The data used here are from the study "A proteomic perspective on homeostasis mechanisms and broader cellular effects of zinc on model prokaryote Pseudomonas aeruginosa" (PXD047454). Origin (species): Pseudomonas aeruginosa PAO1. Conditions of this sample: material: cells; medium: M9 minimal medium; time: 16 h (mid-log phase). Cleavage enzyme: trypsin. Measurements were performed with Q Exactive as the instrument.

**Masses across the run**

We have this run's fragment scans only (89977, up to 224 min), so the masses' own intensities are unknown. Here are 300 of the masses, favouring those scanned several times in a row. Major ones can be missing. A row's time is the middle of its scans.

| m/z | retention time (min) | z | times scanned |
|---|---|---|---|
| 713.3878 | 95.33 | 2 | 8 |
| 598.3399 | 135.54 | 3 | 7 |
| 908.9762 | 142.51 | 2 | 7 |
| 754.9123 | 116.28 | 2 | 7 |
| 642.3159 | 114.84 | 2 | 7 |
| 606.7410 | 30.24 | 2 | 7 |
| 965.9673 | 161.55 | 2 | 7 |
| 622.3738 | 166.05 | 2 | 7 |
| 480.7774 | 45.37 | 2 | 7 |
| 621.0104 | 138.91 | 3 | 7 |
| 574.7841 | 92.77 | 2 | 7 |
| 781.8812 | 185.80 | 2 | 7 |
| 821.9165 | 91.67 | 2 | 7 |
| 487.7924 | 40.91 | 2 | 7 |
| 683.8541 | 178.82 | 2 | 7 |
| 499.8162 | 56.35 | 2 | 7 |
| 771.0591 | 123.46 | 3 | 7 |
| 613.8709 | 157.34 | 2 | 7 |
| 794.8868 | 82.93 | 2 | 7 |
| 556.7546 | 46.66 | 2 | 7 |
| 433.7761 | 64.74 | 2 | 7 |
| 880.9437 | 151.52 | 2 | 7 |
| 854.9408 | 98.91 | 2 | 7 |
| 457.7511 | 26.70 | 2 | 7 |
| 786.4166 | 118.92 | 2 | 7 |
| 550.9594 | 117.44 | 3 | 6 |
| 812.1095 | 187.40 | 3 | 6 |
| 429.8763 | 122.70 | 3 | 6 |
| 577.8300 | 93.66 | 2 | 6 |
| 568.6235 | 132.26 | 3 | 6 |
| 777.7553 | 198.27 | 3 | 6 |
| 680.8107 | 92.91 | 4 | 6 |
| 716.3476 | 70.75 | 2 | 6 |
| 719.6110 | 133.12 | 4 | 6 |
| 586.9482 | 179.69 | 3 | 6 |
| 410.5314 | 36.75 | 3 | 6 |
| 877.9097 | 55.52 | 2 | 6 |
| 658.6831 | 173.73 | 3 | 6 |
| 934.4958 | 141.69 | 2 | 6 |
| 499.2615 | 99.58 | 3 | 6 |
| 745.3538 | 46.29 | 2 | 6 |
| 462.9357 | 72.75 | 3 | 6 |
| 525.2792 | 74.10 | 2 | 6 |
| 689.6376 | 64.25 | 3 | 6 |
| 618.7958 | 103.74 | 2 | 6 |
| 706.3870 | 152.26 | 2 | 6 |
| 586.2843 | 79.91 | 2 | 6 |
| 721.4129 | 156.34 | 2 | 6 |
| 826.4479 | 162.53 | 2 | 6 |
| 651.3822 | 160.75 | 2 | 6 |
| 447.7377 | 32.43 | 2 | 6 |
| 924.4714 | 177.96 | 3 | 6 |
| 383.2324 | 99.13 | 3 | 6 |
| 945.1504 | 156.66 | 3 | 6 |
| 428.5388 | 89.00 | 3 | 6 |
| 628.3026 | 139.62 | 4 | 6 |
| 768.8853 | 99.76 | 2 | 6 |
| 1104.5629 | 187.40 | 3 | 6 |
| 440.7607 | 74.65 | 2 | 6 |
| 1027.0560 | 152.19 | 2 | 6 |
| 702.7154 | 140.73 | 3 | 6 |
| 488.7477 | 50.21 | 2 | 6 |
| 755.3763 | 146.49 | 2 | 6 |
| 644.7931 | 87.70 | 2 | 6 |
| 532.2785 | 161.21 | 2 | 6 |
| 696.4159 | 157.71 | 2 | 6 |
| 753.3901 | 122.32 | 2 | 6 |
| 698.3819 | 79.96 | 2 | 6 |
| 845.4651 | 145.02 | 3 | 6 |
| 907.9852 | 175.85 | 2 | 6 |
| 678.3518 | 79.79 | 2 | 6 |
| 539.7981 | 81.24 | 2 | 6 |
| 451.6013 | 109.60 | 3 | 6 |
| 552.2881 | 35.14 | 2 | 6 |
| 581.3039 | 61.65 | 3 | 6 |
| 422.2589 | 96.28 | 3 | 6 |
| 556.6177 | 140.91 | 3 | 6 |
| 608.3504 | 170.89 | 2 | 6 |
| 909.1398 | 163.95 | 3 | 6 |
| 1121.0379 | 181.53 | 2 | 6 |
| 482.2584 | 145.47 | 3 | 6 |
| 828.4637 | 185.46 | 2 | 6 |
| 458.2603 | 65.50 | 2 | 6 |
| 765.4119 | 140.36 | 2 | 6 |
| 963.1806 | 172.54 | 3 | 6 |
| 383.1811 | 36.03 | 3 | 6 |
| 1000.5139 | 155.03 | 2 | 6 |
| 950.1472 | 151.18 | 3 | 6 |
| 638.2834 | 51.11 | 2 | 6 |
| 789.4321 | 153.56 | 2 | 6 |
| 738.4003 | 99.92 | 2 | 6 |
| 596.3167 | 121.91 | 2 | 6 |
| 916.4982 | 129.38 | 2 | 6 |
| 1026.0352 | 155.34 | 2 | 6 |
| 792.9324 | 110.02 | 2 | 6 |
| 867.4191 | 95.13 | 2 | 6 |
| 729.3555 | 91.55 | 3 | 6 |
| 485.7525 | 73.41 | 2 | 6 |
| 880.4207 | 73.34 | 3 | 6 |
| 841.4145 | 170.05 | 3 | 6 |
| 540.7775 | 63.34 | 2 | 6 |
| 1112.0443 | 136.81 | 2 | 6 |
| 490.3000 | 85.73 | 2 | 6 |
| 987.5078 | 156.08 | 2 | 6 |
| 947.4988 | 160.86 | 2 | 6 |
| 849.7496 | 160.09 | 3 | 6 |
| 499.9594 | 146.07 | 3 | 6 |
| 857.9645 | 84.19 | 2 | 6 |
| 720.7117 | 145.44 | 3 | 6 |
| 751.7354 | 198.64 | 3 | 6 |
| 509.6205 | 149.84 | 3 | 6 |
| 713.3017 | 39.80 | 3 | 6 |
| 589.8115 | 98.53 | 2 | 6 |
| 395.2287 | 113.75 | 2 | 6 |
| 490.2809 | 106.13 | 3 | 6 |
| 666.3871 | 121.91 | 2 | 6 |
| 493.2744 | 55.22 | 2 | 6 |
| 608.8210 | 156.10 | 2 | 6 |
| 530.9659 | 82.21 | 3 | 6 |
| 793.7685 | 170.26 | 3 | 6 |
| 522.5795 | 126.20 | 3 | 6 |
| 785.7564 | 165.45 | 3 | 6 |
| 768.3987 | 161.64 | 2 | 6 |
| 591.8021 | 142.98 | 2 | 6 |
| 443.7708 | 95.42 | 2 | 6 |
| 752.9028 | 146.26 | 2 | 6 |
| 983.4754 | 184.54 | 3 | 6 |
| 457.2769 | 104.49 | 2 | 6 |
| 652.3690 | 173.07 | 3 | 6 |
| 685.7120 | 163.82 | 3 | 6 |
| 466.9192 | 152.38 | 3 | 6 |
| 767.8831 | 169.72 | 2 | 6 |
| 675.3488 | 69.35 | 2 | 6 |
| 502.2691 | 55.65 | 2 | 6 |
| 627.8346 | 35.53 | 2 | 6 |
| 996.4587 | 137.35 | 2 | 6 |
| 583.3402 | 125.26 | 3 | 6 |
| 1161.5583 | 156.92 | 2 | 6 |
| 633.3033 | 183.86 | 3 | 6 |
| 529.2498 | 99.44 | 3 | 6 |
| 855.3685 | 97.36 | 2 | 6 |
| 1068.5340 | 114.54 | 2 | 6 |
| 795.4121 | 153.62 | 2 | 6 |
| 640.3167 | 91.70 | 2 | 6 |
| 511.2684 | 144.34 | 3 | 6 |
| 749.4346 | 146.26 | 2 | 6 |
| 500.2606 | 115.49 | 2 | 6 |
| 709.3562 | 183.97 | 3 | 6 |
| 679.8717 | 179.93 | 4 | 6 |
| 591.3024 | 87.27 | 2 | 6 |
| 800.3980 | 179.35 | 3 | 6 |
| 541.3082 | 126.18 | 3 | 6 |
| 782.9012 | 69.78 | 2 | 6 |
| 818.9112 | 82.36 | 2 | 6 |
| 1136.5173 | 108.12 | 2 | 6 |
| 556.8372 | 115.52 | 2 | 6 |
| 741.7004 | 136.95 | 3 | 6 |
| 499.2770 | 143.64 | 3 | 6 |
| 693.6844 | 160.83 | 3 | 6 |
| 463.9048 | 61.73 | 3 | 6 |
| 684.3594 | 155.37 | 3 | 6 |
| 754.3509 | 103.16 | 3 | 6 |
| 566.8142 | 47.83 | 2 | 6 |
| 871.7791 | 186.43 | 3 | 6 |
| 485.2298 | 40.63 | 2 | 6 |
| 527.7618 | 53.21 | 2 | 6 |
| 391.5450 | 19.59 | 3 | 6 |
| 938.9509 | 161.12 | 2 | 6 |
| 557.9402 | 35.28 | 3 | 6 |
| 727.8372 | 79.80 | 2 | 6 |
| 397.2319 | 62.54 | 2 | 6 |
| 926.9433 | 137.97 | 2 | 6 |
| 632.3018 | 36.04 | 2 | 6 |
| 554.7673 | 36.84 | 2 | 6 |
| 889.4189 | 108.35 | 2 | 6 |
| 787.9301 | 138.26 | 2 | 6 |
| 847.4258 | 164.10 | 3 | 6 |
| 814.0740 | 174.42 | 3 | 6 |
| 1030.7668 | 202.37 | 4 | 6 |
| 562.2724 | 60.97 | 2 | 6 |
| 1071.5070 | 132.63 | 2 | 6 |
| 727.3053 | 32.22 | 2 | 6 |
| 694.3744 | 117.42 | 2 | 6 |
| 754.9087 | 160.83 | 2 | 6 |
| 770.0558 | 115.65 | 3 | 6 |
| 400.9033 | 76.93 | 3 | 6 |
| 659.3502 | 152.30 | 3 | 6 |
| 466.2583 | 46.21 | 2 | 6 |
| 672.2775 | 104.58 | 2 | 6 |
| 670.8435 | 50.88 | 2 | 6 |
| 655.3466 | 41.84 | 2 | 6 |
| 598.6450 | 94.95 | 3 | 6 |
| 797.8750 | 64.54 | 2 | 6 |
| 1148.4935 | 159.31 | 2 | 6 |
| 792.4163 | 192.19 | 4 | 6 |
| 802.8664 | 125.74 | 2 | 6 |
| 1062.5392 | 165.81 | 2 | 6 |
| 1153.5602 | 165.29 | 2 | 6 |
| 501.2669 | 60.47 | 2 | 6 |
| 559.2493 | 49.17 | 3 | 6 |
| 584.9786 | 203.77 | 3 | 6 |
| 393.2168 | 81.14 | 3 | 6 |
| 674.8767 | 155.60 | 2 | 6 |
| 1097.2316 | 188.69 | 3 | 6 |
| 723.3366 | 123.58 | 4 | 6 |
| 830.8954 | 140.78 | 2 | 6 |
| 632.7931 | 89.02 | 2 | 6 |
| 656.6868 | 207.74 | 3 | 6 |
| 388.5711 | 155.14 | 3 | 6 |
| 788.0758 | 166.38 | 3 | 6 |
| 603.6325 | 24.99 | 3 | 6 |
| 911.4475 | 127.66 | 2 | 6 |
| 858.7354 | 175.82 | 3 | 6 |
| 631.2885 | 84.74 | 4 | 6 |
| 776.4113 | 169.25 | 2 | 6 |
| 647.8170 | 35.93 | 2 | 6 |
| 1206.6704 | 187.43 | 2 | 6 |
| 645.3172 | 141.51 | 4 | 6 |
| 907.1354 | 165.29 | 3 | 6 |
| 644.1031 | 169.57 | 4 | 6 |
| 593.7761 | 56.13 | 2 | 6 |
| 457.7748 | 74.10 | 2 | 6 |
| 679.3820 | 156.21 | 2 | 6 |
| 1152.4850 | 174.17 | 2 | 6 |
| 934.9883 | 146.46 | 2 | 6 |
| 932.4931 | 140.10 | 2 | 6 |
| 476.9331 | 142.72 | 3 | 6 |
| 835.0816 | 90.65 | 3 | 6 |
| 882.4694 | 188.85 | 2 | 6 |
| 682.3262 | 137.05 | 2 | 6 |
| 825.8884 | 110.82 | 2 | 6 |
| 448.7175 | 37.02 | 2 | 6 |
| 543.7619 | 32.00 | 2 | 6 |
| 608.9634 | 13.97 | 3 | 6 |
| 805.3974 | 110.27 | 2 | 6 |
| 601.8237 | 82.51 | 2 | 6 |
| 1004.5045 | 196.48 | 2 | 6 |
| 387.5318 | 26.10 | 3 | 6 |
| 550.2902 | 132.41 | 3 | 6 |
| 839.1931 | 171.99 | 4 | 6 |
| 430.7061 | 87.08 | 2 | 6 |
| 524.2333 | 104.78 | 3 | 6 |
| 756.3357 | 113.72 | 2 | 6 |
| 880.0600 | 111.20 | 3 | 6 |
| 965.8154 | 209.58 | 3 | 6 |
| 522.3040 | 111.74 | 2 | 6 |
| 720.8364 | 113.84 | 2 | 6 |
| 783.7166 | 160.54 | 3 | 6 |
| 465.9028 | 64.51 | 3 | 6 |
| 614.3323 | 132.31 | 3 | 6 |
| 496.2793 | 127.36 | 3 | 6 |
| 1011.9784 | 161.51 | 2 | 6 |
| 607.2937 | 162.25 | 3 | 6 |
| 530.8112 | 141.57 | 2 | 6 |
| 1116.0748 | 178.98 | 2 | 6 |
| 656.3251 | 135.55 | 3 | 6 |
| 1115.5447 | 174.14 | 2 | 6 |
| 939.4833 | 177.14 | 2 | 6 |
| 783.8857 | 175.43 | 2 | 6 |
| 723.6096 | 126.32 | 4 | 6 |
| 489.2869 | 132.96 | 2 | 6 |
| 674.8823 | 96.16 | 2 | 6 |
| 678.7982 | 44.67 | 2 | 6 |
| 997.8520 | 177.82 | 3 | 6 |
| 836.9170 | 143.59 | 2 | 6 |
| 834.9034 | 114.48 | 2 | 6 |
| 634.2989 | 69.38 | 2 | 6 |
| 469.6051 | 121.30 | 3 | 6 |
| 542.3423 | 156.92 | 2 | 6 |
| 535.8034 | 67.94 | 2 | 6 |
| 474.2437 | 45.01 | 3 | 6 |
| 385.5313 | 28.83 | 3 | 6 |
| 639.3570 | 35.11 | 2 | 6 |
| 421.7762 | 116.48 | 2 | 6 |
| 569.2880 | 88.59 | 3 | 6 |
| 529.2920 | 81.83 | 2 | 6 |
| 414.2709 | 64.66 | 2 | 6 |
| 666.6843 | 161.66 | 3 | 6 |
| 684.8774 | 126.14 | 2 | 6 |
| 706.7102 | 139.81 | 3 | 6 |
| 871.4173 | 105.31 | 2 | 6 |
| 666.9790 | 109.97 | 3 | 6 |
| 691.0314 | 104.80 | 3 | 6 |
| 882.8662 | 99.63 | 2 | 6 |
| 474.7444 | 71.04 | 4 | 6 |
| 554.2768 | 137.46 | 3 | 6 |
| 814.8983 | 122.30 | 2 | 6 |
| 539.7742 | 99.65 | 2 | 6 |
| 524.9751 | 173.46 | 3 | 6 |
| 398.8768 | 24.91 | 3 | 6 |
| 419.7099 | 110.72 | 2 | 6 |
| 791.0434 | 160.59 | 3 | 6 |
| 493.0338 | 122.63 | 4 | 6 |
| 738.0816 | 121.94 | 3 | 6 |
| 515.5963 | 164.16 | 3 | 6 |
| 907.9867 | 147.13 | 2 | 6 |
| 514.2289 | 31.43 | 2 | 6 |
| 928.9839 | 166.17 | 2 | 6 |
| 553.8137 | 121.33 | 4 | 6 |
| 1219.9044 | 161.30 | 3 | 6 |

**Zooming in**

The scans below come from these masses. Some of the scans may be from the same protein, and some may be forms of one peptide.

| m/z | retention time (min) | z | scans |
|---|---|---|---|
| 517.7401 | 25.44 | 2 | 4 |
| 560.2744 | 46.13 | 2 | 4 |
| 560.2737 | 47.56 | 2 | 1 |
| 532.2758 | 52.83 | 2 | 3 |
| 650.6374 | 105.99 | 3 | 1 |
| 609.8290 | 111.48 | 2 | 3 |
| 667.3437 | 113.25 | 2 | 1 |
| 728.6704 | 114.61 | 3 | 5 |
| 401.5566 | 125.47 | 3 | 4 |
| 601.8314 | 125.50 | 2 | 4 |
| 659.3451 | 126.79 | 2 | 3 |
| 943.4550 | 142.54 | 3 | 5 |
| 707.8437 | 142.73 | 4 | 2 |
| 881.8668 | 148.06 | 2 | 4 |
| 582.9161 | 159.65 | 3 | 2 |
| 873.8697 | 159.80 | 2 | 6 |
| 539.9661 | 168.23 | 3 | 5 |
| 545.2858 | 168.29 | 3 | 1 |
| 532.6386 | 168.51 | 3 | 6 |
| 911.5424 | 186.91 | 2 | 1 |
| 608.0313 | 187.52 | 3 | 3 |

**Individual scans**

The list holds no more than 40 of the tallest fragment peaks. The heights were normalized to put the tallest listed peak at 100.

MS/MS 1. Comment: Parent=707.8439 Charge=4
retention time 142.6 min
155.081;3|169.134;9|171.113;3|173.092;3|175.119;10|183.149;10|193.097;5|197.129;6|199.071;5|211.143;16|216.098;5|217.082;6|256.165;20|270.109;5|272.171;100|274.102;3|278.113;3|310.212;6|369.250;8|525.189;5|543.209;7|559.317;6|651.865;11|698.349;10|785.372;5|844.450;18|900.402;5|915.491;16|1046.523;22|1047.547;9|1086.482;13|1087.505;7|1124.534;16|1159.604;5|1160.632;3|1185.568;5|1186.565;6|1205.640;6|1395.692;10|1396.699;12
Hits:
1. EASEGSPVLGYNTQPLVSVDFNHDPR	90%
From: Glyceraldehyde-3-phosphate dehydrogenase (gap, P27726)
Peak labels:
169.134  int(PV-CO)
171.113  int(LG)
173.092  a(2)
175.119  y(1)
183.149  int(PL-CO)
197.129  int(PV)
199.071  int(SE-H2O)
211.143  int(PL)
216.098  int(NT)
217.082  int(SE)
270.109  b(3)-H2O
272.171  y(2)
274.102  int(SEG)
278.113  int(YN)
310.212  int(PVL)
543.209  b(6)-H2O
698.349  y(12)++
785.372  y(6)
900.402  y(7)
1086.482  y(9)
1185.568  y(10)
1186.565  y(10) isotope
1395.692  y(12)
1396.699  y(12) isotope

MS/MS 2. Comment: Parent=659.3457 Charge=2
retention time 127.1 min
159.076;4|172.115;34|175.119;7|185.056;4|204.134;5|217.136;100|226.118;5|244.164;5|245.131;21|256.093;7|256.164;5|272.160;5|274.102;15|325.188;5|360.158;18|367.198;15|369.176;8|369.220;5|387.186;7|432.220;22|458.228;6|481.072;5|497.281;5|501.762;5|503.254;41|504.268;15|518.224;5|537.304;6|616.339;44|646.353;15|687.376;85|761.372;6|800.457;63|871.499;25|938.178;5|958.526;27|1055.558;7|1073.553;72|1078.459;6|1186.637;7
Hits:
1. MLDSALALAAARD	99%
From: Glyceraldehyde-3-phosphate dehydrogenase (gap, P27726)
Peak labels:
159.076  int(SA)
217.136  a(2)
245.131  b(2)
256.093  int(DSA-H2O)
256.164  int(ALA)
272.160  int(SAL)
274.102  int(DSA)
360.158  b(3)
387.186  int(LDSA)
432.220  y(4)
503.254  y(5)
518.224  b(5)
616.339  y(6)
687.376  y(7)
800.457  y(8)
871.499  y(9)
958.526  y(10)
1055.558  y(11)-H2O
1073.553  y(11)
1186.637  y(12)

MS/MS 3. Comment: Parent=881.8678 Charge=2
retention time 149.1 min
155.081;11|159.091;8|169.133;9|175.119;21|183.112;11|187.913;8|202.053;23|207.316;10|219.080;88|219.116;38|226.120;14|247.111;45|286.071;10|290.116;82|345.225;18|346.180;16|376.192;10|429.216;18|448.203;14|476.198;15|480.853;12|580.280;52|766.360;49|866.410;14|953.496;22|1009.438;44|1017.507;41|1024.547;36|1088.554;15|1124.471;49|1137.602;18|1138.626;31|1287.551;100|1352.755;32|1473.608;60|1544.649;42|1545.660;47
Hits:
1. AM(ox)AWYDNEWGFSNR	99%
From: Glyceraldehyde-3-phosphate dehydrogenase (gap, P27726)
Peak labels:
155.081  b(2)-CH4SO
159.091  W immonium
175.119  y(1)
219.080  b(2)
226.120  b(3)-CH4SO
290.116  b(3)
376.192  y(3)
448.203  y(7)++
476.198  b(4)
580.280  y(5)
766.360  y(6)
1009.438  y(8)
1124.471  y(9)
1287.551  y(10)
1473.608  y(11)
1544.649  y(12)
1545.660  y(12) isotope

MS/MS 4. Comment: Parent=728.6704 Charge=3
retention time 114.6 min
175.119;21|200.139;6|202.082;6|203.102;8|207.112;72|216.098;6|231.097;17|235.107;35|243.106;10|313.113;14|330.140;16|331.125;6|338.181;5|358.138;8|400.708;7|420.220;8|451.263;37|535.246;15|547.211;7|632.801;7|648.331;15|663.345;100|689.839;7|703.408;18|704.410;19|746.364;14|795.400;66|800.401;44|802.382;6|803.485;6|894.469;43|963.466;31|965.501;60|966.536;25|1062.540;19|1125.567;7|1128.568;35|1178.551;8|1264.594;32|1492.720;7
Hits:
1. AYTNDQNLSDVYHPDLYR	99%
From: Glyceraldehyde-3-phosphate dehydrogenase (gap, P27726)
Peak labels:
175.119  y(1)
207.112  a(2)
216.098  int(TN)
235.107  b(2)
313.113  int(TND-H2O)
331.125  int(TND)
338.181  y(2)
358.138  int(NDQ)
400.708  y(6)++
451.263  y(3)
547.211  b(5)-H2O
632.801  y(10)++
663.345  y(5)
746.364  y(12)++
800.401  y(6)
963.466  y(7)
1062.540  y(8)
1264.594  y(10)

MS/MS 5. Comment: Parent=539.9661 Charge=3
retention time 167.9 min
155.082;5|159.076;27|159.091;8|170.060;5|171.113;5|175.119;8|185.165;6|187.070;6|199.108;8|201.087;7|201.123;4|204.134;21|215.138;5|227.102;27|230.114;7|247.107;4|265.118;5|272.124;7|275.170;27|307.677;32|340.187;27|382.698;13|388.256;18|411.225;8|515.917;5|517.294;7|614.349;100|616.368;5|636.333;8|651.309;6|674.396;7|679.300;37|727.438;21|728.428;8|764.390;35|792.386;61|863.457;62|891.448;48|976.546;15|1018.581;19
Hits:
1. TGAAEAVGLVLPELAGK, carrying a sodium ion in place of a proton (+21.982 Da) at an undetermined site	90%
From: Glyceraldehyde-3-phosphate dehydrogenase (gap, P27726)
Peak labels:
159.076  b(2)
171.113  int(AV)
199.108  int(PE-CO)
204.134  y(2)
227.102  int(PE)
230.114  b(3)
275.170  y(3)
307.677  y(6)++
340.187  int(LPE)
388.256  y(4)
411.225  int(PELA)
517.294  y(5)
614.349  y(6)
651.309  a(8)
679.300  b(8)
727.438  y(7)
764.390  a(9)
792.386  b(9)
863.457  a(10)
891.448  b(10)

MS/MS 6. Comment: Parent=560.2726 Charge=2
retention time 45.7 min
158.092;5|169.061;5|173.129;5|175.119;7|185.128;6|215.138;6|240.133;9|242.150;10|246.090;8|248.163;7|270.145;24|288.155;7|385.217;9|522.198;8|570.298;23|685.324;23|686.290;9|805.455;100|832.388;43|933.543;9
Hits:
1. SSIFDANHTK	99%
From: Glyceraldehyde-3-phosphate dehydrogenase (gap, P27726)
Peak labels:
248.163  y(2)
270.145  b(3)-H2O
288.155  b(3)
385.217  y(3)
570.298  y(5)
685.324  y(6)
832.388  y(7)

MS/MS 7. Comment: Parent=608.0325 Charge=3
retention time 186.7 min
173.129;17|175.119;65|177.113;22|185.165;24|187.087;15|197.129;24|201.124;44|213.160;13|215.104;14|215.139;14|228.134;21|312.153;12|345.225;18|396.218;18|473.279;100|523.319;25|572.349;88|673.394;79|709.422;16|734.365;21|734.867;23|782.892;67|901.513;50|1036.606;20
Hits:
1. VPVINVSLVDLTVQVAR	99%
From: Glyceraldehyde-3-phosphate dehydrogenase (gap, P27726)
Peak labels:
173.129  int(SL-CO)
175.119  y(1)
185.165  int(VI-CO)
197.129  b(2)
201.124  int(SL)
213.160  int(VI)
215.104  int(VD)
215.139  int(LT)
228.134  int(IN)
345.225  y(3)
473.279  y(4)
523.319  b(5)
572.349  y(5)
673.394  y(6)
709.422  b(7)
901.513  y(8)
1036.606  b(10)

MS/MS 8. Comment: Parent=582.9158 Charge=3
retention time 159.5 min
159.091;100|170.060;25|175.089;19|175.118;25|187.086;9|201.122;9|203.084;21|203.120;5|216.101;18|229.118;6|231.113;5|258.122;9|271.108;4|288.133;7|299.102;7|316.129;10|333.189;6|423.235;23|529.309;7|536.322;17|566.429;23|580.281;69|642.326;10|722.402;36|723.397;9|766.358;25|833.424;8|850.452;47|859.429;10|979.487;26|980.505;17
Compared with scan 3, the neutral mass is about 16.00 Da lighter. Recurring here: scan 3's y(1), y(5) and y(6). Shifted by that mass: scan 3's b(2) to 203.084.
Hits:
1. AMAWYDNEWGFSNR	90%
From: Glyceraldehyde-3-phosphate dehydrogenase (gap, P27726)
Peak labels:
159.091  W immonium
175.089  a(2)
175.118  y(1)
203.084  b(2)
258.122  int(AW)
580.281  y(5)
766.358  y(6)
Probably co-isolated: WEQWLFTR (2+, m/z 583.29): b(2) 316.129, y(3) 423.235, y(4) 536.322, y(5) 722.402, y(6) 850.452

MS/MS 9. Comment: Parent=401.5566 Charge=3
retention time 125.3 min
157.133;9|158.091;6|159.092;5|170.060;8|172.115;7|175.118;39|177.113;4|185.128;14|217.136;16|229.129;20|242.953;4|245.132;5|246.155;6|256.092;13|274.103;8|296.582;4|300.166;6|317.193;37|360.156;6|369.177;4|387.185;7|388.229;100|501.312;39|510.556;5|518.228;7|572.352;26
Relative to scan 2, the neutral mass is about 115.03 Da lighter. Recurring here: that scan's b(2), b(3) and b(5). Shifted by that mass: that scan's y(4) to 317.193 (y(3) here), y(5) to 388.229 (y(4) here), y(6) to 501.312 (y(5) here), y(7) to 572.352 (y(6) here).
Hits:
1. MLDSALALAAAR	99%
From: Glyceraldehyde-3-phosphate dehydrogenase (gap, P27726)
Peak labels:
157.133  int(AL-CO)
158.091  y(1)-NH3
175.118  y(1)
185.128  int(AL)
217.136  a(2)
229.129  y(2)-NH3
245.132  b(2)
246.155  y(2)
256.092  int(DSA-H2O)
274.103  int(DSA)
300.166  y(3)-NH3
317.193  y(3)
360.156  b(3)
387.185  int(LDSA)
388.229  y(4)
501.312  y(5)
518.228  b(5)
572.352  y(6)

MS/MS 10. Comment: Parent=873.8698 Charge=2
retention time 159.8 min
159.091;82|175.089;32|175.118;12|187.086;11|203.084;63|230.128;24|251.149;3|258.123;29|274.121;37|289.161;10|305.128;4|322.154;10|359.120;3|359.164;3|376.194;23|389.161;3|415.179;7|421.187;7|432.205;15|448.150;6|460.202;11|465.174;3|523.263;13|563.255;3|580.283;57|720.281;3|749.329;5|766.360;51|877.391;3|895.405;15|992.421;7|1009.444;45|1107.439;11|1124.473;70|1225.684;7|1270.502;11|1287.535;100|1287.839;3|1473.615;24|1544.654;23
The same neutral mass as scan 8, in a different charge state and at about the same time. Recurring here: that scan's b(2), y(1), y(5) and y(6).
Hits:
1. AMAWYDNEWGFSNR	99%
From: Glyceraldehyde-3-phosphate dehydrogenase (gap, P27726)
Peak labels:
159.091  W immonium
175.089  a(2)
175.118  y(1)
203.084  b(2)
230.128  int(AW-CO)
258.123  int(AW)
274.121  b(3)
289.161  y(2)
359.120  int(DNE)
359.164  y(3)-NH3
376.194  y(3)
389.161  int(MAW)
421.187  int(AWY)
432.205  a(4)
460.202  b(4)
465.174  int(WYD)
523.263  y(4)
563.255  y(5)-NH3
580.283  y(5)
720.281  b(6)-H2O
749.329  y(6)-NH3
766.360  y(6)
877.391  y(7)-H2O
895.405  y(7)
992.421  y(8)-NH3
1009.444  y(8)
1107.439  y(9)-NH3
1124.473  y(9)
1270.502  y(10)-NH3
1287.535  y(10)
1473.615  y(11)
1544.654  y(12)

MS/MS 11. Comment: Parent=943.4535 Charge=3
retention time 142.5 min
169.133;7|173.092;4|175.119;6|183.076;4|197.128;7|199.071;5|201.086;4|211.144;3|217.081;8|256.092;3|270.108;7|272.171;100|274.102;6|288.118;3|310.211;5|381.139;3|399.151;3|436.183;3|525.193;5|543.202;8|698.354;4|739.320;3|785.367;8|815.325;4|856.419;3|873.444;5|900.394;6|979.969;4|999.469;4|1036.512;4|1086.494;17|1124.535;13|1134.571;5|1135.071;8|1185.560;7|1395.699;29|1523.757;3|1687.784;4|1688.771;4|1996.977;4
Same neutral mass as scan 1, in a different charge state and at about the same time. Shared peaks include scan 1's y(1), y(2), y(6), y(7), y(9), y(10), y(12) and y(12)++.
Hits:
1. EASEGSPVLGYNTQPLVSVDFNHDPR	99%
From: Glyceraldehyde-3-phosphate dehydrogenase (gap, P27726)
Peak labels:
169.133  int(PV-CO)
173.092  a(2)
175.119  y(1)
183.076  b(2)-H2O
197.128  int(PV)
199.071  int(SE-H2O)
201.086  b(2)
211.144  int(PL)
217.081  int(SE)
256.092  int(SEG-H2O)
270.108  b(3)-H2O
272.171  y(2)
274.102  int(SEG)
288.118  b(3)
310.211  int(PVL)
399.151  b(4)-H2O
436.183  int(GYNT)
543.202  b(6)-H2O
698.354  y(12)++
739.320  b(8)-H2O
785.367  y(6)
900.394  y(7)
979.969  y(17)++
999.469  y(8)
1036.512  y(18)++
1086.494  y(9)
1134.571  y(20)++
1135.071  y(20)++ isotope
1185.560  y(10)
1395.699  y(12)
1523.757  y(13)

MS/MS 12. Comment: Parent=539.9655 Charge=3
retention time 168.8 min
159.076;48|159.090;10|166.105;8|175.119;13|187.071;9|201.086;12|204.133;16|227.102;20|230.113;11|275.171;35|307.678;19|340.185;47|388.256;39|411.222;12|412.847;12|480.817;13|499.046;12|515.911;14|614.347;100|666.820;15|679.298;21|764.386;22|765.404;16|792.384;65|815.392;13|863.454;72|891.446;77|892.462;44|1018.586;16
The same precursor as scan 5. Recurring here: that scan's b(8), b(9), b(10), y(2), y(3), y(4), y(6) and y(6)++.
Hits:
1. TGAAEAVGLVLPELAGK + a sodium ion in place of a proton (+21.982 Da) (site open)	90%
From: Glyceraldehyde-3-phosphate dehydrogenase (gap, P27726)
Peak labels:
159.076  b(2)
204.133  y(2)
227.102  int(PE)
230.113  b(3)
275.171  y(3)
307.678  y(6)++
340.185  int(LPE)
388.256  y(4)
411.222  int(PELA)
614.347  y(6)
679.298  b(8)
764.386  a(9)
792.384  b(9)
863.454  a(10)
891.446  b(10)

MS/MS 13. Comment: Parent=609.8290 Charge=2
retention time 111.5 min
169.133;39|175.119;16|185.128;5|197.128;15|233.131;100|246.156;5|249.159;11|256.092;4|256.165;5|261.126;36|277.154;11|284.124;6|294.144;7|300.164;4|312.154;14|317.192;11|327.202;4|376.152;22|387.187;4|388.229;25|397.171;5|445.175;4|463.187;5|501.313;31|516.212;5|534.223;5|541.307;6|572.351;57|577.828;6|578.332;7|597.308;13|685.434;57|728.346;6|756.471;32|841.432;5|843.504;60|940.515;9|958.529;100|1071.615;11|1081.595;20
Compared with scan 9, the neutral mass is about 16.00 Da heavier. Recurring here: that scan's y(1), y(2), y(3), y(4), y(5) and y(6). Moved by the same mass: that scan's b(2) to 261.126, b(3) to 376.152, b(5) to 534.223.
Hits:
1. M(ox)LDSALALAAAR	99%
From: Glyceraldehyde-3-phosphate dehydrogenase (gap, P27726)
Peak labels:
175.119  y(1)
185.128  int(AL)
197.128  b(2)-CH4SO
233.131  a(2)
246.156  y(2)
256.165  int(ALA)
261.126  b(2)
300.164  y(3)-NH3
312.154  b(3)-CH4SO
317.192  y(3)
327.202  int(ALAA)
376.152  b(3)
387.187  int(LDSA)
388.229  y(4)
445.175  b(4)-H2O
463.187  b(4)
501.313  y(5)
516.212  b(5)-H2O
534.223  b(5)
572.351  y(6)
577.828  p-CH4SO++
578.332  p-CH4SO++ isotope
685.434  y(7)
756.471  y(8)
843.504  y(9)
940.515  y(10)-H2O
958.529  y(10)
1071.615  y(11)

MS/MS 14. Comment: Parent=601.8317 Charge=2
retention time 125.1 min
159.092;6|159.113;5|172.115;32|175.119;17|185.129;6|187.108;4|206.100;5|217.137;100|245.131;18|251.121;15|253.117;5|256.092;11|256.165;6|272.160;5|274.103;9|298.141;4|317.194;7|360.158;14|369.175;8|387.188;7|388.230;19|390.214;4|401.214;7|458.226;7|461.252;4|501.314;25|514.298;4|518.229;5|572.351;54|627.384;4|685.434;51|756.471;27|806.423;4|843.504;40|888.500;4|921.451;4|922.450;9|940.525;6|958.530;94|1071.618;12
The same neutral mass as scan 9, at another charge and at about the same time. Recurring here: scan 9's b(2), b(3), b(5), y(1), y(3), y(4), y(5) and y(6).
Hits:
1. MLDSALALAAAR	99%
From: Glyceraldehyde-3-phosphate dehydrogenase (gap, P27726)
Peak labels:
175.119  y(1)
185.129  int(AL)
217.137  a(2)
245.131  b(2)
256.092  int(DSA-H2O)
256.165  int(ALA)
272.160  int(SAL)
274.103  int(DSA)
317.194  y(3)
360.158  b(3)
387.188  int(LDSA)
388.230  y(4)
501.314  y(5)
518.229  b(5)
572.351  y(6)
685.434  y(7)
756.471  y(8)
843.504  y(9)
940.525  y(10)-H2O
958.530  y(10)
1071.618  y(11)

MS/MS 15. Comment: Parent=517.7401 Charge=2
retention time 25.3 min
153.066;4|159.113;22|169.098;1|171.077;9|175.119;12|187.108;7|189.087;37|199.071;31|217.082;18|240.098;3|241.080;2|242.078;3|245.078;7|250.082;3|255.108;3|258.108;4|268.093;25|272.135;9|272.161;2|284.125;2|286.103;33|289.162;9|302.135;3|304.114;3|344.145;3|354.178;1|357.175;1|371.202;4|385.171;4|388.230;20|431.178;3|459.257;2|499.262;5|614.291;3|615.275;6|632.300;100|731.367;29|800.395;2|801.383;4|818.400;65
Hits:
1. DTSVDEVNR	99%
From: Glyceraldehyde-3-phosphate dehydrogenase (gap, P27726)
Peak labels:
159.113  int(SV-CO)
169.098  int(SV-H2O)
175.119  y(1)
187.108  int(SV)
189.087  a(2)
199.071  b(2)-H2O
217.082  b(2)
245.078  int(DE)
272.135  y(2)-NH3
284.125  int(SVD-H2O)
286.103  b(3)-H2O
289.162  y(2)
302.135  int(SVD)
304.114  b(3)
344.145  int(VDE)
371.202  y(3)-NH3
385.171  b(4)-H2O
388.230  y(3)
431.178  int(SVDE)
499.262  y(4)-H2O
614.291  y(5)-H2O
615.275  y(5)-NH3
632.300  y(5)
731.367  y(6)
800.395  y(7)-H2O
818.400  y(7)

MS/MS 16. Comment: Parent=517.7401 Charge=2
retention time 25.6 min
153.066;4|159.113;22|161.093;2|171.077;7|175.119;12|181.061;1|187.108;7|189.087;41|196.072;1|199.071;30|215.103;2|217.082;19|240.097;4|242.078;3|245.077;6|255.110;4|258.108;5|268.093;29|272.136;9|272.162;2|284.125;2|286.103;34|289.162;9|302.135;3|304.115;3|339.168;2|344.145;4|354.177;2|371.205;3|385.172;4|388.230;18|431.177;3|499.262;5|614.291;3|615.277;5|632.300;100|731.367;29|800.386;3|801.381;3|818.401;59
Same precursor as scan 15 and at about the same time. The peaks in common include that scan's b(2), b(3), y(1), y(2), y(3), y(5), y(6) and y(7).
Hits:
1. DTSVDEVNR	99%
From: Glyceraldehyde-3-phosphate dehydrogenase (gap, P27726)
Peak labels:
159.113  int(SV-CO)
175.119  y(1)
187.108  int(SV)
189.087  a(2)
199.071  b(2)-H2O
215.103  int(VD)
217.082  b(2)
245.077  int(DE)
272.136  y(2)-NH3
284.125  int(SVD-H2O)
286.103  b(3)-H2O
289.162  y(2)
302.135  int(SVD)
304.115  b(3)
344.145  int(VDE)
371.205  y(3)-NH3
385.172  b(4)-H2O
388.230  y(3)
431.177  int(SVDE)
499.262  y(4)-H2O
614.291  y(5)-H2O
615.277  y(5)-NH3
632.300  y(5)
731.367  y(6)
800.386  y(7)-H2O
801.381  y(7)-NH3
818.401  y(7)

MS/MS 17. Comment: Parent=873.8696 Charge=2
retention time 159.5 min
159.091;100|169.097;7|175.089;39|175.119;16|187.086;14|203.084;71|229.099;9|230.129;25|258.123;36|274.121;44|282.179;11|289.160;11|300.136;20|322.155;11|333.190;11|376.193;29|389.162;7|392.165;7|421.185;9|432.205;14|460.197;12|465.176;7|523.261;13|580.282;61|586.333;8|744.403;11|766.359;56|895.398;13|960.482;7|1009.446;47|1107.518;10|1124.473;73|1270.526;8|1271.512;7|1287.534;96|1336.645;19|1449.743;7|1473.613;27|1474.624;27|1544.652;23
The same precursor as scan 10 and at about the same time. Shared peaks include scan 10's y(5), y(6), y(7), y(8), y(9), y(10), y(11) and y(12).
Hits:
1. AMAWYDNEWGFSNR	99%
From: Glyceraldehyde-3-phosphate dehydrogenase (gap, P27726)
Peak labels:
159.091  W immonium
175.089  a(2)
175.119  y(1)
203.084  b(2)
230.129  int(AW-CO)
258.123  int(AW)
274.121  b(3)
289.160  y(2)
376.193  y(3)
389.162  int(MAW)
421.185  int(AWY)
432.205  a(4)
460.197  b(4)
465.176  int(WYD)
523.261  y(4)
580.282  y(5)
766.359  y(6)
895.398  y(7)
1009.446  y(8)
1124.473  y(9)
1287.534  y(10)
1473.613  y(11)
1474.624  y(11) isotope
1544.652  y(12)

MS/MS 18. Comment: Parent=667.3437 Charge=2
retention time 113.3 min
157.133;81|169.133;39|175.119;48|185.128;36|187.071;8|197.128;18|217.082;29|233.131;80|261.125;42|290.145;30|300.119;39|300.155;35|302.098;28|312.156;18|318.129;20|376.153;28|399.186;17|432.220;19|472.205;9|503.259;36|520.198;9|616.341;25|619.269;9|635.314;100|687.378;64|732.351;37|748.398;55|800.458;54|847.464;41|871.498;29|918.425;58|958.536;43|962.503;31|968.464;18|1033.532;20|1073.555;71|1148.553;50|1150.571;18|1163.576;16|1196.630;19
Against scan 2, the neutral mass is about 16.00 Da heavier. Recurring here: scan 2's y(4), y(5), y(6), y(7), y(8), y(9), y(10) and y(11). Moved by the same mass: scan 2's b(2) to 261.125, b(3) to 376.153.
Hits:
1. M(ox)LDSALALAAARD	99%
From: Glyceraldehyde-3-phosphate dehydrogenase (gap, P27726)
Peak labels:
197.128  b(2)-CH4SO
233.131  a(2)
261.125  b(2)
290.145  y(2)
312.156  b(3)-CH4SO
376.153  b(3)
399.186  b(4)-CH4SO
432.220  y(4)
503.259  y(5)
616.341  y(6)
687.378  y(7)
800.458  y(8)
871.498  y(9)
958.536  y(10)
1073.555  y(11)
Probably co-isolated: AIDADVLPYAER (2+, m/z 666.84): y(1) 175.119, b(2) 185.128, b(3) 300.155, y(5) 635.314, y(6) 748.398, y(7) 847.464, y(9) 1033.532, y(10) 1148.553

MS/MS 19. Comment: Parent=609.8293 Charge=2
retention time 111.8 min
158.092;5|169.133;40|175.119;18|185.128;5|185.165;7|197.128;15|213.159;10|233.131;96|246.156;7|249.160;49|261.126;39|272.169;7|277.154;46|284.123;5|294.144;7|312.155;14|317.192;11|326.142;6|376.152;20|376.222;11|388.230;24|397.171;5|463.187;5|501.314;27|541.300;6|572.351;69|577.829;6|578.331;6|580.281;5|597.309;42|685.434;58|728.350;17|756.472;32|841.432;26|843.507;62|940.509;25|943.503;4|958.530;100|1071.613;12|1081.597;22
Same precursor as scan 13 and at about the same time. Recurring here: scan 13's y(4), y(5), y(6), y(7), y(8), y(9), y(10) and y(11).
Hits:
1. M(ox)LDSALALAAAR	99%
From: Glyceraldehyde-3-phosphate dehydrogenase (gap, P27726)
Peak labels:
158.092  y(1)-NH3
175.119  y(1)
185.128  int(AL)
197.128  b(2)-CH4SO
233.131  a(2)
246.156  y(2)
261.126  b(2)
312.155  b(3)-CH4SO
317.192  y(3)
376.152  b(3)
388.230  y(4)
463.187  b(4)
501.314  y(5)
572.351  y(6)
577.829  p-CH4SO++
578.331  p-CH4SO++ isotope
685.434  y(7)
756.472  y(8)
843.507  y(9)
958.530  y(10)
1071.613  y(11)
Probably co-isolated: YLVLMPNNPR (2+, m/z 608.83): y(2) 272.169, b(2) 277.154, b(3) 376.222, y(5) 597.309, y(6) 728.350, y(7) 841.432

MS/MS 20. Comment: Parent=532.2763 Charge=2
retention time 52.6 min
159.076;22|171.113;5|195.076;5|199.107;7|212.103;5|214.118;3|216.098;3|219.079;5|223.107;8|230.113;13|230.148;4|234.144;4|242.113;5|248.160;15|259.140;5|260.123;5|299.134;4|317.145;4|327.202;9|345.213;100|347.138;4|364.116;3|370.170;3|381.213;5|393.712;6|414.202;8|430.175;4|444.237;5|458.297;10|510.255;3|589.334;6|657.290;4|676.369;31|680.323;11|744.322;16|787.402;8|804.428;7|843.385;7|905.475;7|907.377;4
Hits:
1. SATQSMIPTK	99%
From: Glyceraldehyde-3-phosphate dehydrogenase (gap, P27726)
Peak labels:
159.076  b(2)
171.113  int(PT-CO)
199.107  int(PT)
212.103  int(TQ-H2O)
216.098  int(QS)
219.079  int(SM)
230.113  int(TQ)
230.148  y(2)-H2O
242.113  b(3)-H2O
248.160  y(2)
260.123  b(3)
299.134  int(TQS-H2O)
317.145  int(TQS)
327.202  y(3)-H2O
345.213  y(3)
347.138  int(QSM)
370.170  b(4)-H2O
393.712  y(7)-H2O++
444.237  y(8)-H2O++
458.297  y(4)
589.334  y(5)
676.369  y(6)
787.402  y(7)-NH3
804.428  y(7)
905.475  y(8)
Probably co-isolated: ASYSM(ox)EFSK (2+, m/z 533.23): y(2) 234.144, y(3) 381.213, y(4) 510.255, y(5) 657.290, y(6) 744.322

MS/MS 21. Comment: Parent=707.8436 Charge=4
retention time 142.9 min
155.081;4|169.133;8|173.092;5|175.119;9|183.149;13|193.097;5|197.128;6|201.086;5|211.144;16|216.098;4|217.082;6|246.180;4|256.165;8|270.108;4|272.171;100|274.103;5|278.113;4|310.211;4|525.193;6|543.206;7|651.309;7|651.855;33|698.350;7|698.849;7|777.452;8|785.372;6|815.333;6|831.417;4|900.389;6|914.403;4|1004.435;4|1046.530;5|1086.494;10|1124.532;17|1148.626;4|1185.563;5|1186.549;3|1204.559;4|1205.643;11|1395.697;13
The same precursor as scan 1 and at about the same time. Recurring here: scan 1's y(1), y(2), y(6), y(7), y(9), y(10), y(12) and y(12)++.
Hits:
1. EASEGSPVLGYNTQPLVSVDFNHDPR	90%
From: Glyceraldehyde-3-phosphate dehydrogenase (gap, P27726)
Peak labels:
169.133  int(PV-CO)
173.092  a(2)
175.119  y(1)
183.149  int(PL-CO)
197.128  int(PV)
201.086  b(2)
211.144  int(PL)
216.098  int(NT)
217.082  int(SE)
270.108  b(3)-H2O
272.171  y(2)
274.103  int(SEG)
278.113  int(YN)
310.211  int(PVL)
543.206  b(6)-H2O
698.350  y(12)++
698.849  y(12)++ isotope
785.372  y(6)
900.389  y(7)
1086.494  y(9)
1185.563  y(10)
1186.549  b(12)-H2O
1204.559  b(12)
1395.697  y(12)

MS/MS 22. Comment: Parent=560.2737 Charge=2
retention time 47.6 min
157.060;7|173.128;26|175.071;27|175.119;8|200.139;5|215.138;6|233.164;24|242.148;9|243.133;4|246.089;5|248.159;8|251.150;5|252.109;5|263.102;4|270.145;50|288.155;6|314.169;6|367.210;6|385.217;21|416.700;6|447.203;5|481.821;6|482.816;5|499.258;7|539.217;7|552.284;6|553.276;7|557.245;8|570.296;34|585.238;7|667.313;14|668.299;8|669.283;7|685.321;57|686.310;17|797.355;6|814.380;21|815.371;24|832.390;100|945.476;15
The same precursor as scan 6, but 2 min later. Shared peaks include scan 6's b(3), y(2), y(3), y(5), y(6) and y(7).
Hits:
1. SSIFDANHTK	99%
From: Glyceraldehyde-3-phosphate dehydrogenase (gap, P27726)
Peak labels:
157.060  b(2)-H2O
175.071  b(2)
248.159  y(2)
252.109  int(NH)
263.102  int(FD)
270.145  b(3)-H2O
288.155  b(3)
367.210  y(3)-H2O
385.217  y(3)
416.700  y(7)++
499.258  y(4)
552.284  y(5)-H2O
553.276  y(5)-NH3
570.296  y(5)
667.313  y(6)-H2O
668.299  y(6)-NH3
685.321  y(6)
814.380  y(7)-H2O
815.371  y(7)-NH3
832.390  y(7)
945.476  y(8)

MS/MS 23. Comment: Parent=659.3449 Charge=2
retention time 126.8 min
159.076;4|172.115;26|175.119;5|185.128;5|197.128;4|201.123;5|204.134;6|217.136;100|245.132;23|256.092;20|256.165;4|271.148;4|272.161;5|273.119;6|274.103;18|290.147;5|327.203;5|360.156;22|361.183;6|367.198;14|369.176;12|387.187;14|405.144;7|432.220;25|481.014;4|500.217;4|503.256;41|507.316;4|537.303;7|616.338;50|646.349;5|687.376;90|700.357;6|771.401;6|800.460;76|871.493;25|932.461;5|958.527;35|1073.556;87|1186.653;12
Same precursor as scan 2 and at about the same time. The peaks in common include that scan's y(5), y(6), y(7), y(8), y(9), y(10), y(11) and y(12).
Hits:
1. MLDSALALAAARD	99%
From: Glyceraldehyde-3-phosphate dehydrogenase (gap, P27726)
Peak labels:
159.076  int(SA)
185.128  int(AL)
217.136  a(2)
245.132  b(2)
256.092  int(DSA-H2O)
256.165  int(ALA)
272.161  int(SAL)
273.119  y(2)-NH3
274.103  int(DSA)
290.147  y(2)
327.203  int(ALAA)
360.156  b(3)
361.183  y(3)
387.187  int(LDSA)
432.220  y(4)
500.217  b(5)-H2O
503.256  y(5)
616.338  y(6)
687.376  y(7)
800.460  y(8)
871.493  y(9)
958.527  y(10)
1073.556  y(11)
1186.653  y(12)

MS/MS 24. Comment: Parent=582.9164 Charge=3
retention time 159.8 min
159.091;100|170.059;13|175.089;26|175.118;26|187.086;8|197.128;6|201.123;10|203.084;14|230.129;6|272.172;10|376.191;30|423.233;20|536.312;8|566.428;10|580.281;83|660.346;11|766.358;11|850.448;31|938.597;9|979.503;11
The same precursor as scan 8 and at about the same time. Shared peaks include scan 8's b(2), y(1), y(5) and y(6).
Hits:
1. AMAWYDNEWGFSNR	90%
From: Glyceraldehyde-3-phosphate dehydrogenase (gap, P27726)
Peak labels:
159.091  W immonium
175.089  a(2)
175.118  y(1)
203.084  b(2)
376.191  y(3)
580.281  y(5)
766.358  y(6)

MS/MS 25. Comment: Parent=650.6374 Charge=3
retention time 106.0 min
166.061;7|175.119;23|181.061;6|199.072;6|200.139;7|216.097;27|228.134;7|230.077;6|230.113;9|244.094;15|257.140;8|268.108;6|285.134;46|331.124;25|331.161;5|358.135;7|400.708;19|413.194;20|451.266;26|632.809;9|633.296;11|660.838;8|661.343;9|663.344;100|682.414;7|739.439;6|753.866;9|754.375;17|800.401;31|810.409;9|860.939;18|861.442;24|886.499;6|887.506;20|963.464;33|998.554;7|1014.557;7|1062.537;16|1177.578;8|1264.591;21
Relative to scan 4, this peptide measures about 234.10 Da lighter. Recurring here: that scan's y(3), y(5), y(6), y(6)++, y(7), y(8), y(10) and y(10)++.
Hits:
1. TNDQNLSDVYHPDLYR	99%
From: Glyceraldehyde-3-phosphate dehydrogenase (gap, P27726)
Peak labels:
175.119  y(1)
199.072  b(2)-NH3
200.139  int(NL-CO)
216.097  b(2)
228.134  int(NL)
230.077  int(ND)
244.094  int(DQ)
331.124  b(3)
358.135  int(NDQ)
400.708  y(6)++
451.266  y(3)
632.809  y(10)++
663.344  y(5)
800.401  y(6)
810.409  y(13)++
963.464  y(7)
1062.537  y(8)
1177.578  y(9)
1264.591  y(10)

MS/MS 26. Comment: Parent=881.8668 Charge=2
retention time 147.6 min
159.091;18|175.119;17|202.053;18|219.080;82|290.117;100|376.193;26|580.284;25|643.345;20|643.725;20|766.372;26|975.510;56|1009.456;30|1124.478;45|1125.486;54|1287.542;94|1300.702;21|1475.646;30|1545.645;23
The same precursor as scan 3. Recurring here: scan 3's b(2), b(3), y(1), y(3), y(5), y(8), y(9) and y(10).
Hits:
1. AM(ox)AWYDNEWGFSNR	99%
From: Glyceraldehyde-3-phosphate dehydrogenase (gap, P27726)
Peak labels:
159.091  W immonium
175.119  y(1)
219.080  b(2)
290.117  b(3)
376.193  y(3)
580.284  y(5)
1009.456  y(8)
1124.478  y(9)
1125.486  y(9) isotope
1287.542  y(10)

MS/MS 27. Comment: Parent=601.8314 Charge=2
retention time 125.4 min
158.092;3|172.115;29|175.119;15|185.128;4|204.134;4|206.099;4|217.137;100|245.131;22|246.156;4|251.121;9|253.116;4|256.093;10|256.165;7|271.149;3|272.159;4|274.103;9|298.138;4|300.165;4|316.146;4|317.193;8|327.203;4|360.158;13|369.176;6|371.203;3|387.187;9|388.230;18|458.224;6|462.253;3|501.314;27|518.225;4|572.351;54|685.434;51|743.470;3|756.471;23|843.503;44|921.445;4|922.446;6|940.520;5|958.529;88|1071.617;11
Same neutral mass as scan 9, at another charge and at about the same time. Recurring here: that scan's b(3), b(5), y(1), y(2), y(3), y(4), y(5) and y(6).
Hits:
1. MLDSALALAAAR	99%
From: Glyceraldehyde-3-phosphate dehydrogenase (gap, P27726)
Peak labels:
158.092  y(1)-NH3
175.119  y(1)
185.128  int(AL)
217.137  a(2)
245.131  b(2)
246.156  y(2)
256.093  int(DSA-H2O)
256.165  int(ALA)
272.159  int(SAL)
274.103  int(DSA)
300.165  y(3)-NH3
317.193  y(3)
327.203  int(ALAA)
360.158  b(3)
371.203  y(4)-NH3
387.187  int(LDSA)
388.230  y(4)
501.314  y(5)
518.225  b(5)
572.351  y(6)
685.434  y(7)
756.471  y(8)
843.503  y(9)
940.520  y(10)-H2O
958.529  y(10)
1071.617  y(11)

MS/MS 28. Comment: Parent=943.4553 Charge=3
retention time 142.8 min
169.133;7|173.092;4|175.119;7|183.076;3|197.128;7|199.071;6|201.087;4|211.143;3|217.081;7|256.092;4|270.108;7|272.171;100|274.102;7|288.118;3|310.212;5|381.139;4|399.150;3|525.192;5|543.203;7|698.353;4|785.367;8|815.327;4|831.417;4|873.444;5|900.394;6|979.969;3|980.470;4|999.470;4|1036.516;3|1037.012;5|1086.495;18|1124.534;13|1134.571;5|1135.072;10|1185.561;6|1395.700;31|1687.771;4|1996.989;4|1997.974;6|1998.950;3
The same neutral mass as scan 21, at another charge and at about the same time. The peaks in common include scan 21's y(1), y(2), y(6), y(7), y(9), y(10), y(12) and y(12)++.
Hits:
1. EASEGSPVLGYNTQPLVSVDFNHDPR	99%
From: Glyceraldehyde-3-phosphate dehydrogenase (gap, P27726)
Peak labels:
169.133  int(PV-CO)
173.092  a(2)
175.119  y(1)
183.076  b(2)-H2O
197.128  int(PV)
199.071  int(SE-H2O)
201.087  b(2)
211.143  int(PL)
217.081  int(SE)
256.092  int(SEG-H2O)
270.108  b(3)-H2O
272.171  y(2)
274.102  int(SEG)
288.118  b(3)
310.212  int(PVL)
399.150  b(4)-H2O
543.203  b(6)-H2O
698.353  y(12)++
785.367  y(6)
900.394  y(7)
979.969  y(17)++
980.470  y(17)++ isotope
999.470  y(8)
1036.516  y(18)++
1037.012  y(18)++ isotope
1086.495  y(9)
1134.571  y(20)++
1135.072  y(20)++ isotope
1185.561  y(10)
1395.700  y(12)

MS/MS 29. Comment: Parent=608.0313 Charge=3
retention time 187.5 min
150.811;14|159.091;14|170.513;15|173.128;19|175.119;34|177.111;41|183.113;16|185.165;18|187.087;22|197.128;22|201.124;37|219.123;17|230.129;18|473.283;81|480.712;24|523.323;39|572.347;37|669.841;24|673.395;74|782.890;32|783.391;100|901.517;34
Same precursor as scan 7. Recurring here: that scan's b(2), b(5), y(1), y(4), y(5), y(6) and y(8).
Hits:
1. VPVINVSLVDLTVQVAR	90%
From: Glyceraldehyde-3-phosphate dehydrogenase (gap, P27726)
Peak labels:
173.128  int(SL-CO)
175.119  y(1)
183.113  int(SL-H2O)
197.128  b(2)
201.124  int(SL)
473.283  y(4)
523.323  b(5)
572.347  y(5)
673.395  y(6)
901.517  y(8)

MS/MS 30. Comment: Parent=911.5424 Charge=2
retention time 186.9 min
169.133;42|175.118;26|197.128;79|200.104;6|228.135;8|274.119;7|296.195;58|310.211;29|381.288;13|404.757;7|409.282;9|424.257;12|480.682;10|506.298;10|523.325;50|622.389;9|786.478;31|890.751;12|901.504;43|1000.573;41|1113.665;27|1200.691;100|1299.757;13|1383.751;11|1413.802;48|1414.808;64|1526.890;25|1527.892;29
The same neutral mass as scan 29, at another charge. Recurring here: that scan's b(2), b(5), y(1) and y(8).
Hits:
1. VPVINVSLVDLTVQVAR	99%
From: Glyceraldehyde-3-phosphate dehydrogenase (gap, P27726)
Peak labels:
169.133  a(2)
175.118  y(1)
197.128  b(2)
228.135  int(IN)
296.195  b(3)
310.211  int(PVI)
381.288  a(4)
409.282  b(4)
424.257  int(PVIN)
506.298  b(5)-NH3
523.325  b(5)
622.389  b(6)
786.478  y(7)
901.504  y(8)
1000.573  y(9)
1113.665  y(10)
1200.691  y(11)
1299.757  y(12)
1413.802  y(13)
1414.808  y(13) isotope
1526.890  y(14)
1527.892  y(14) isotope

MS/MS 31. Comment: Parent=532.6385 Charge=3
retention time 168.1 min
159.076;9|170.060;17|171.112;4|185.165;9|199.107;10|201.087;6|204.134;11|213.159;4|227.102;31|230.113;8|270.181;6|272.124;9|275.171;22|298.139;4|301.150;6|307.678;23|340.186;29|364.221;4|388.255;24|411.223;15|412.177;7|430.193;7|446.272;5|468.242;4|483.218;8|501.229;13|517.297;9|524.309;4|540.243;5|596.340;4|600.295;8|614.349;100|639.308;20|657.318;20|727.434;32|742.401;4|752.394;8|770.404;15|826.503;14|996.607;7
Compared with scan 12, the neutral mass is about 21.98 Da lighter. Shared peaks include scan 12's b(2), b(3), y(2), y(3), y(4), y(6) and y(6)++. Moved by the same mass: scan 12's b(8) to 657.318, b(9) to 770.404.
Hits:
1. TGAAEAVGLVLPELAGK	99%
From: Glyceraldehyde-3-phosphate dehydrogenase (gap, P27726)
Peak labels:
159.076  b(2)
171.112  int(AV)
185.165  int(LV-CO)
199.107  int(PE-CO)
201.087  int(AE)
204.134  y(2)
213.159  int(LV)
227.102  int(PE)
230.113  b(3)
270.181  int(VGL)
272.124  int(AAE)
275.171  y(3)
301.150  b(4)
307.678  y(6)++
340.186  int(LPE)
364.221  y(7)++
388.255  y(4)
411.223  int(PELA)
412.177  b(5)-H2O
430.193  b(5)
468.242  int(PELAG)
483.218  b(6)-H2O
501.229  b(6)
517.297  y(5)
596.340  y(6)-H2O
600.295  b(7)
614.349  y(6)
639.308  b(8)-H2O
657.318  b(8)
727.434  y(7)
752.394  b(9)-H2O
770.404  b(9)
826.503  y(8)
996.607  y(10)

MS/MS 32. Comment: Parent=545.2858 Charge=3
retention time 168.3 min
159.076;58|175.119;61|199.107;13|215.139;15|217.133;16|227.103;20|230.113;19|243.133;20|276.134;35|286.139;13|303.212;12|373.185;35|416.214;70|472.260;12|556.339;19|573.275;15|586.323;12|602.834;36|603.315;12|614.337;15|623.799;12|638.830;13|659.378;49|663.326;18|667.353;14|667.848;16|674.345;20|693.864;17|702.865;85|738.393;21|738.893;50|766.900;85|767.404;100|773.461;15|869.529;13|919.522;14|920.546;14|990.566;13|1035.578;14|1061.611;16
Hits: no confident match

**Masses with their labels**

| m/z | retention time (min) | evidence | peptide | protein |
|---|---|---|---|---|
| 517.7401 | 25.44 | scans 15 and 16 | DTSVDEVNR | gap |
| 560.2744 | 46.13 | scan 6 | SSIFDANHTK | gap |
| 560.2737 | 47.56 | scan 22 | SSIFDANHTK | gap |
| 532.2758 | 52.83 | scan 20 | SATQSMIPTK | gap |
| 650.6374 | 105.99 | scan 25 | TNDQNLSDVYHPDLYR | gap |
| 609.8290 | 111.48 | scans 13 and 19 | M(ox)LDSALALAAAR | gap |
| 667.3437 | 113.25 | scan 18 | M(ox)LDSALALAAARD | gap |
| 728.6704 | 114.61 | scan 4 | AYTNDQNLSDVYHPDLYR | gap |
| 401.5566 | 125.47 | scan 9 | MLDSALALAAAR | gap |
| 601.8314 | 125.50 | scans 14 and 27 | MLDSALALAAAR | gap |
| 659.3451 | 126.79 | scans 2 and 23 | MLDSALALAAARD | gap |
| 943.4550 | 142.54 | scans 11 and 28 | EASEGSPVLGYNTQPLVSVDFNHDPR | gap |
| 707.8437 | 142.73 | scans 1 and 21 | EASEGSPVLGYNTQPLVSVDFNHDPR | gap |
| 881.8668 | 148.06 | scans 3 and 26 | AM(ox)AWYDNEWGFSNR | gap |
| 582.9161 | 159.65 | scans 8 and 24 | AMAWYDNEWGFSNR | gap |
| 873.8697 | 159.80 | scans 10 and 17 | AMAWYDNEWGFSNR | gap |
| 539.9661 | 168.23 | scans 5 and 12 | TGAAEAVGLVLPELAGK plus a sodium ion in place of a proton (+21.982 Da), site not determined | gap |
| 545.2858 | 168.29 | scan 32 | no label | - |
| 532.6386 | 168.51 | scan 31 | TGAAEAVGLVLPELAGK | gap |
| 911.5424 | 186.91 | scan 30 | VPVINVSLVDLTVQVAR | gap |
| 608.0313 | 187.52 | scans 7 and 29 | VPVINVSLVDLTVQVAR | gap |

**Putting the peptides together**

- Scans 1, 2, 3, 4, 5, 6, 7, 8, 9, 10, 11, 12, 13, 14, 15, 16, 17, 18, 19, 20, 21, 22, 23, 24, 25, 26, 27, 28, 29, 30 and 31: 11 peptides of Glyceraldehyde-3-phosphate dehydrogenase (gap, P27726). These scans cover residues 182-199, 202-228, 236-261, 265-300 and 308-334 of its 334 residues.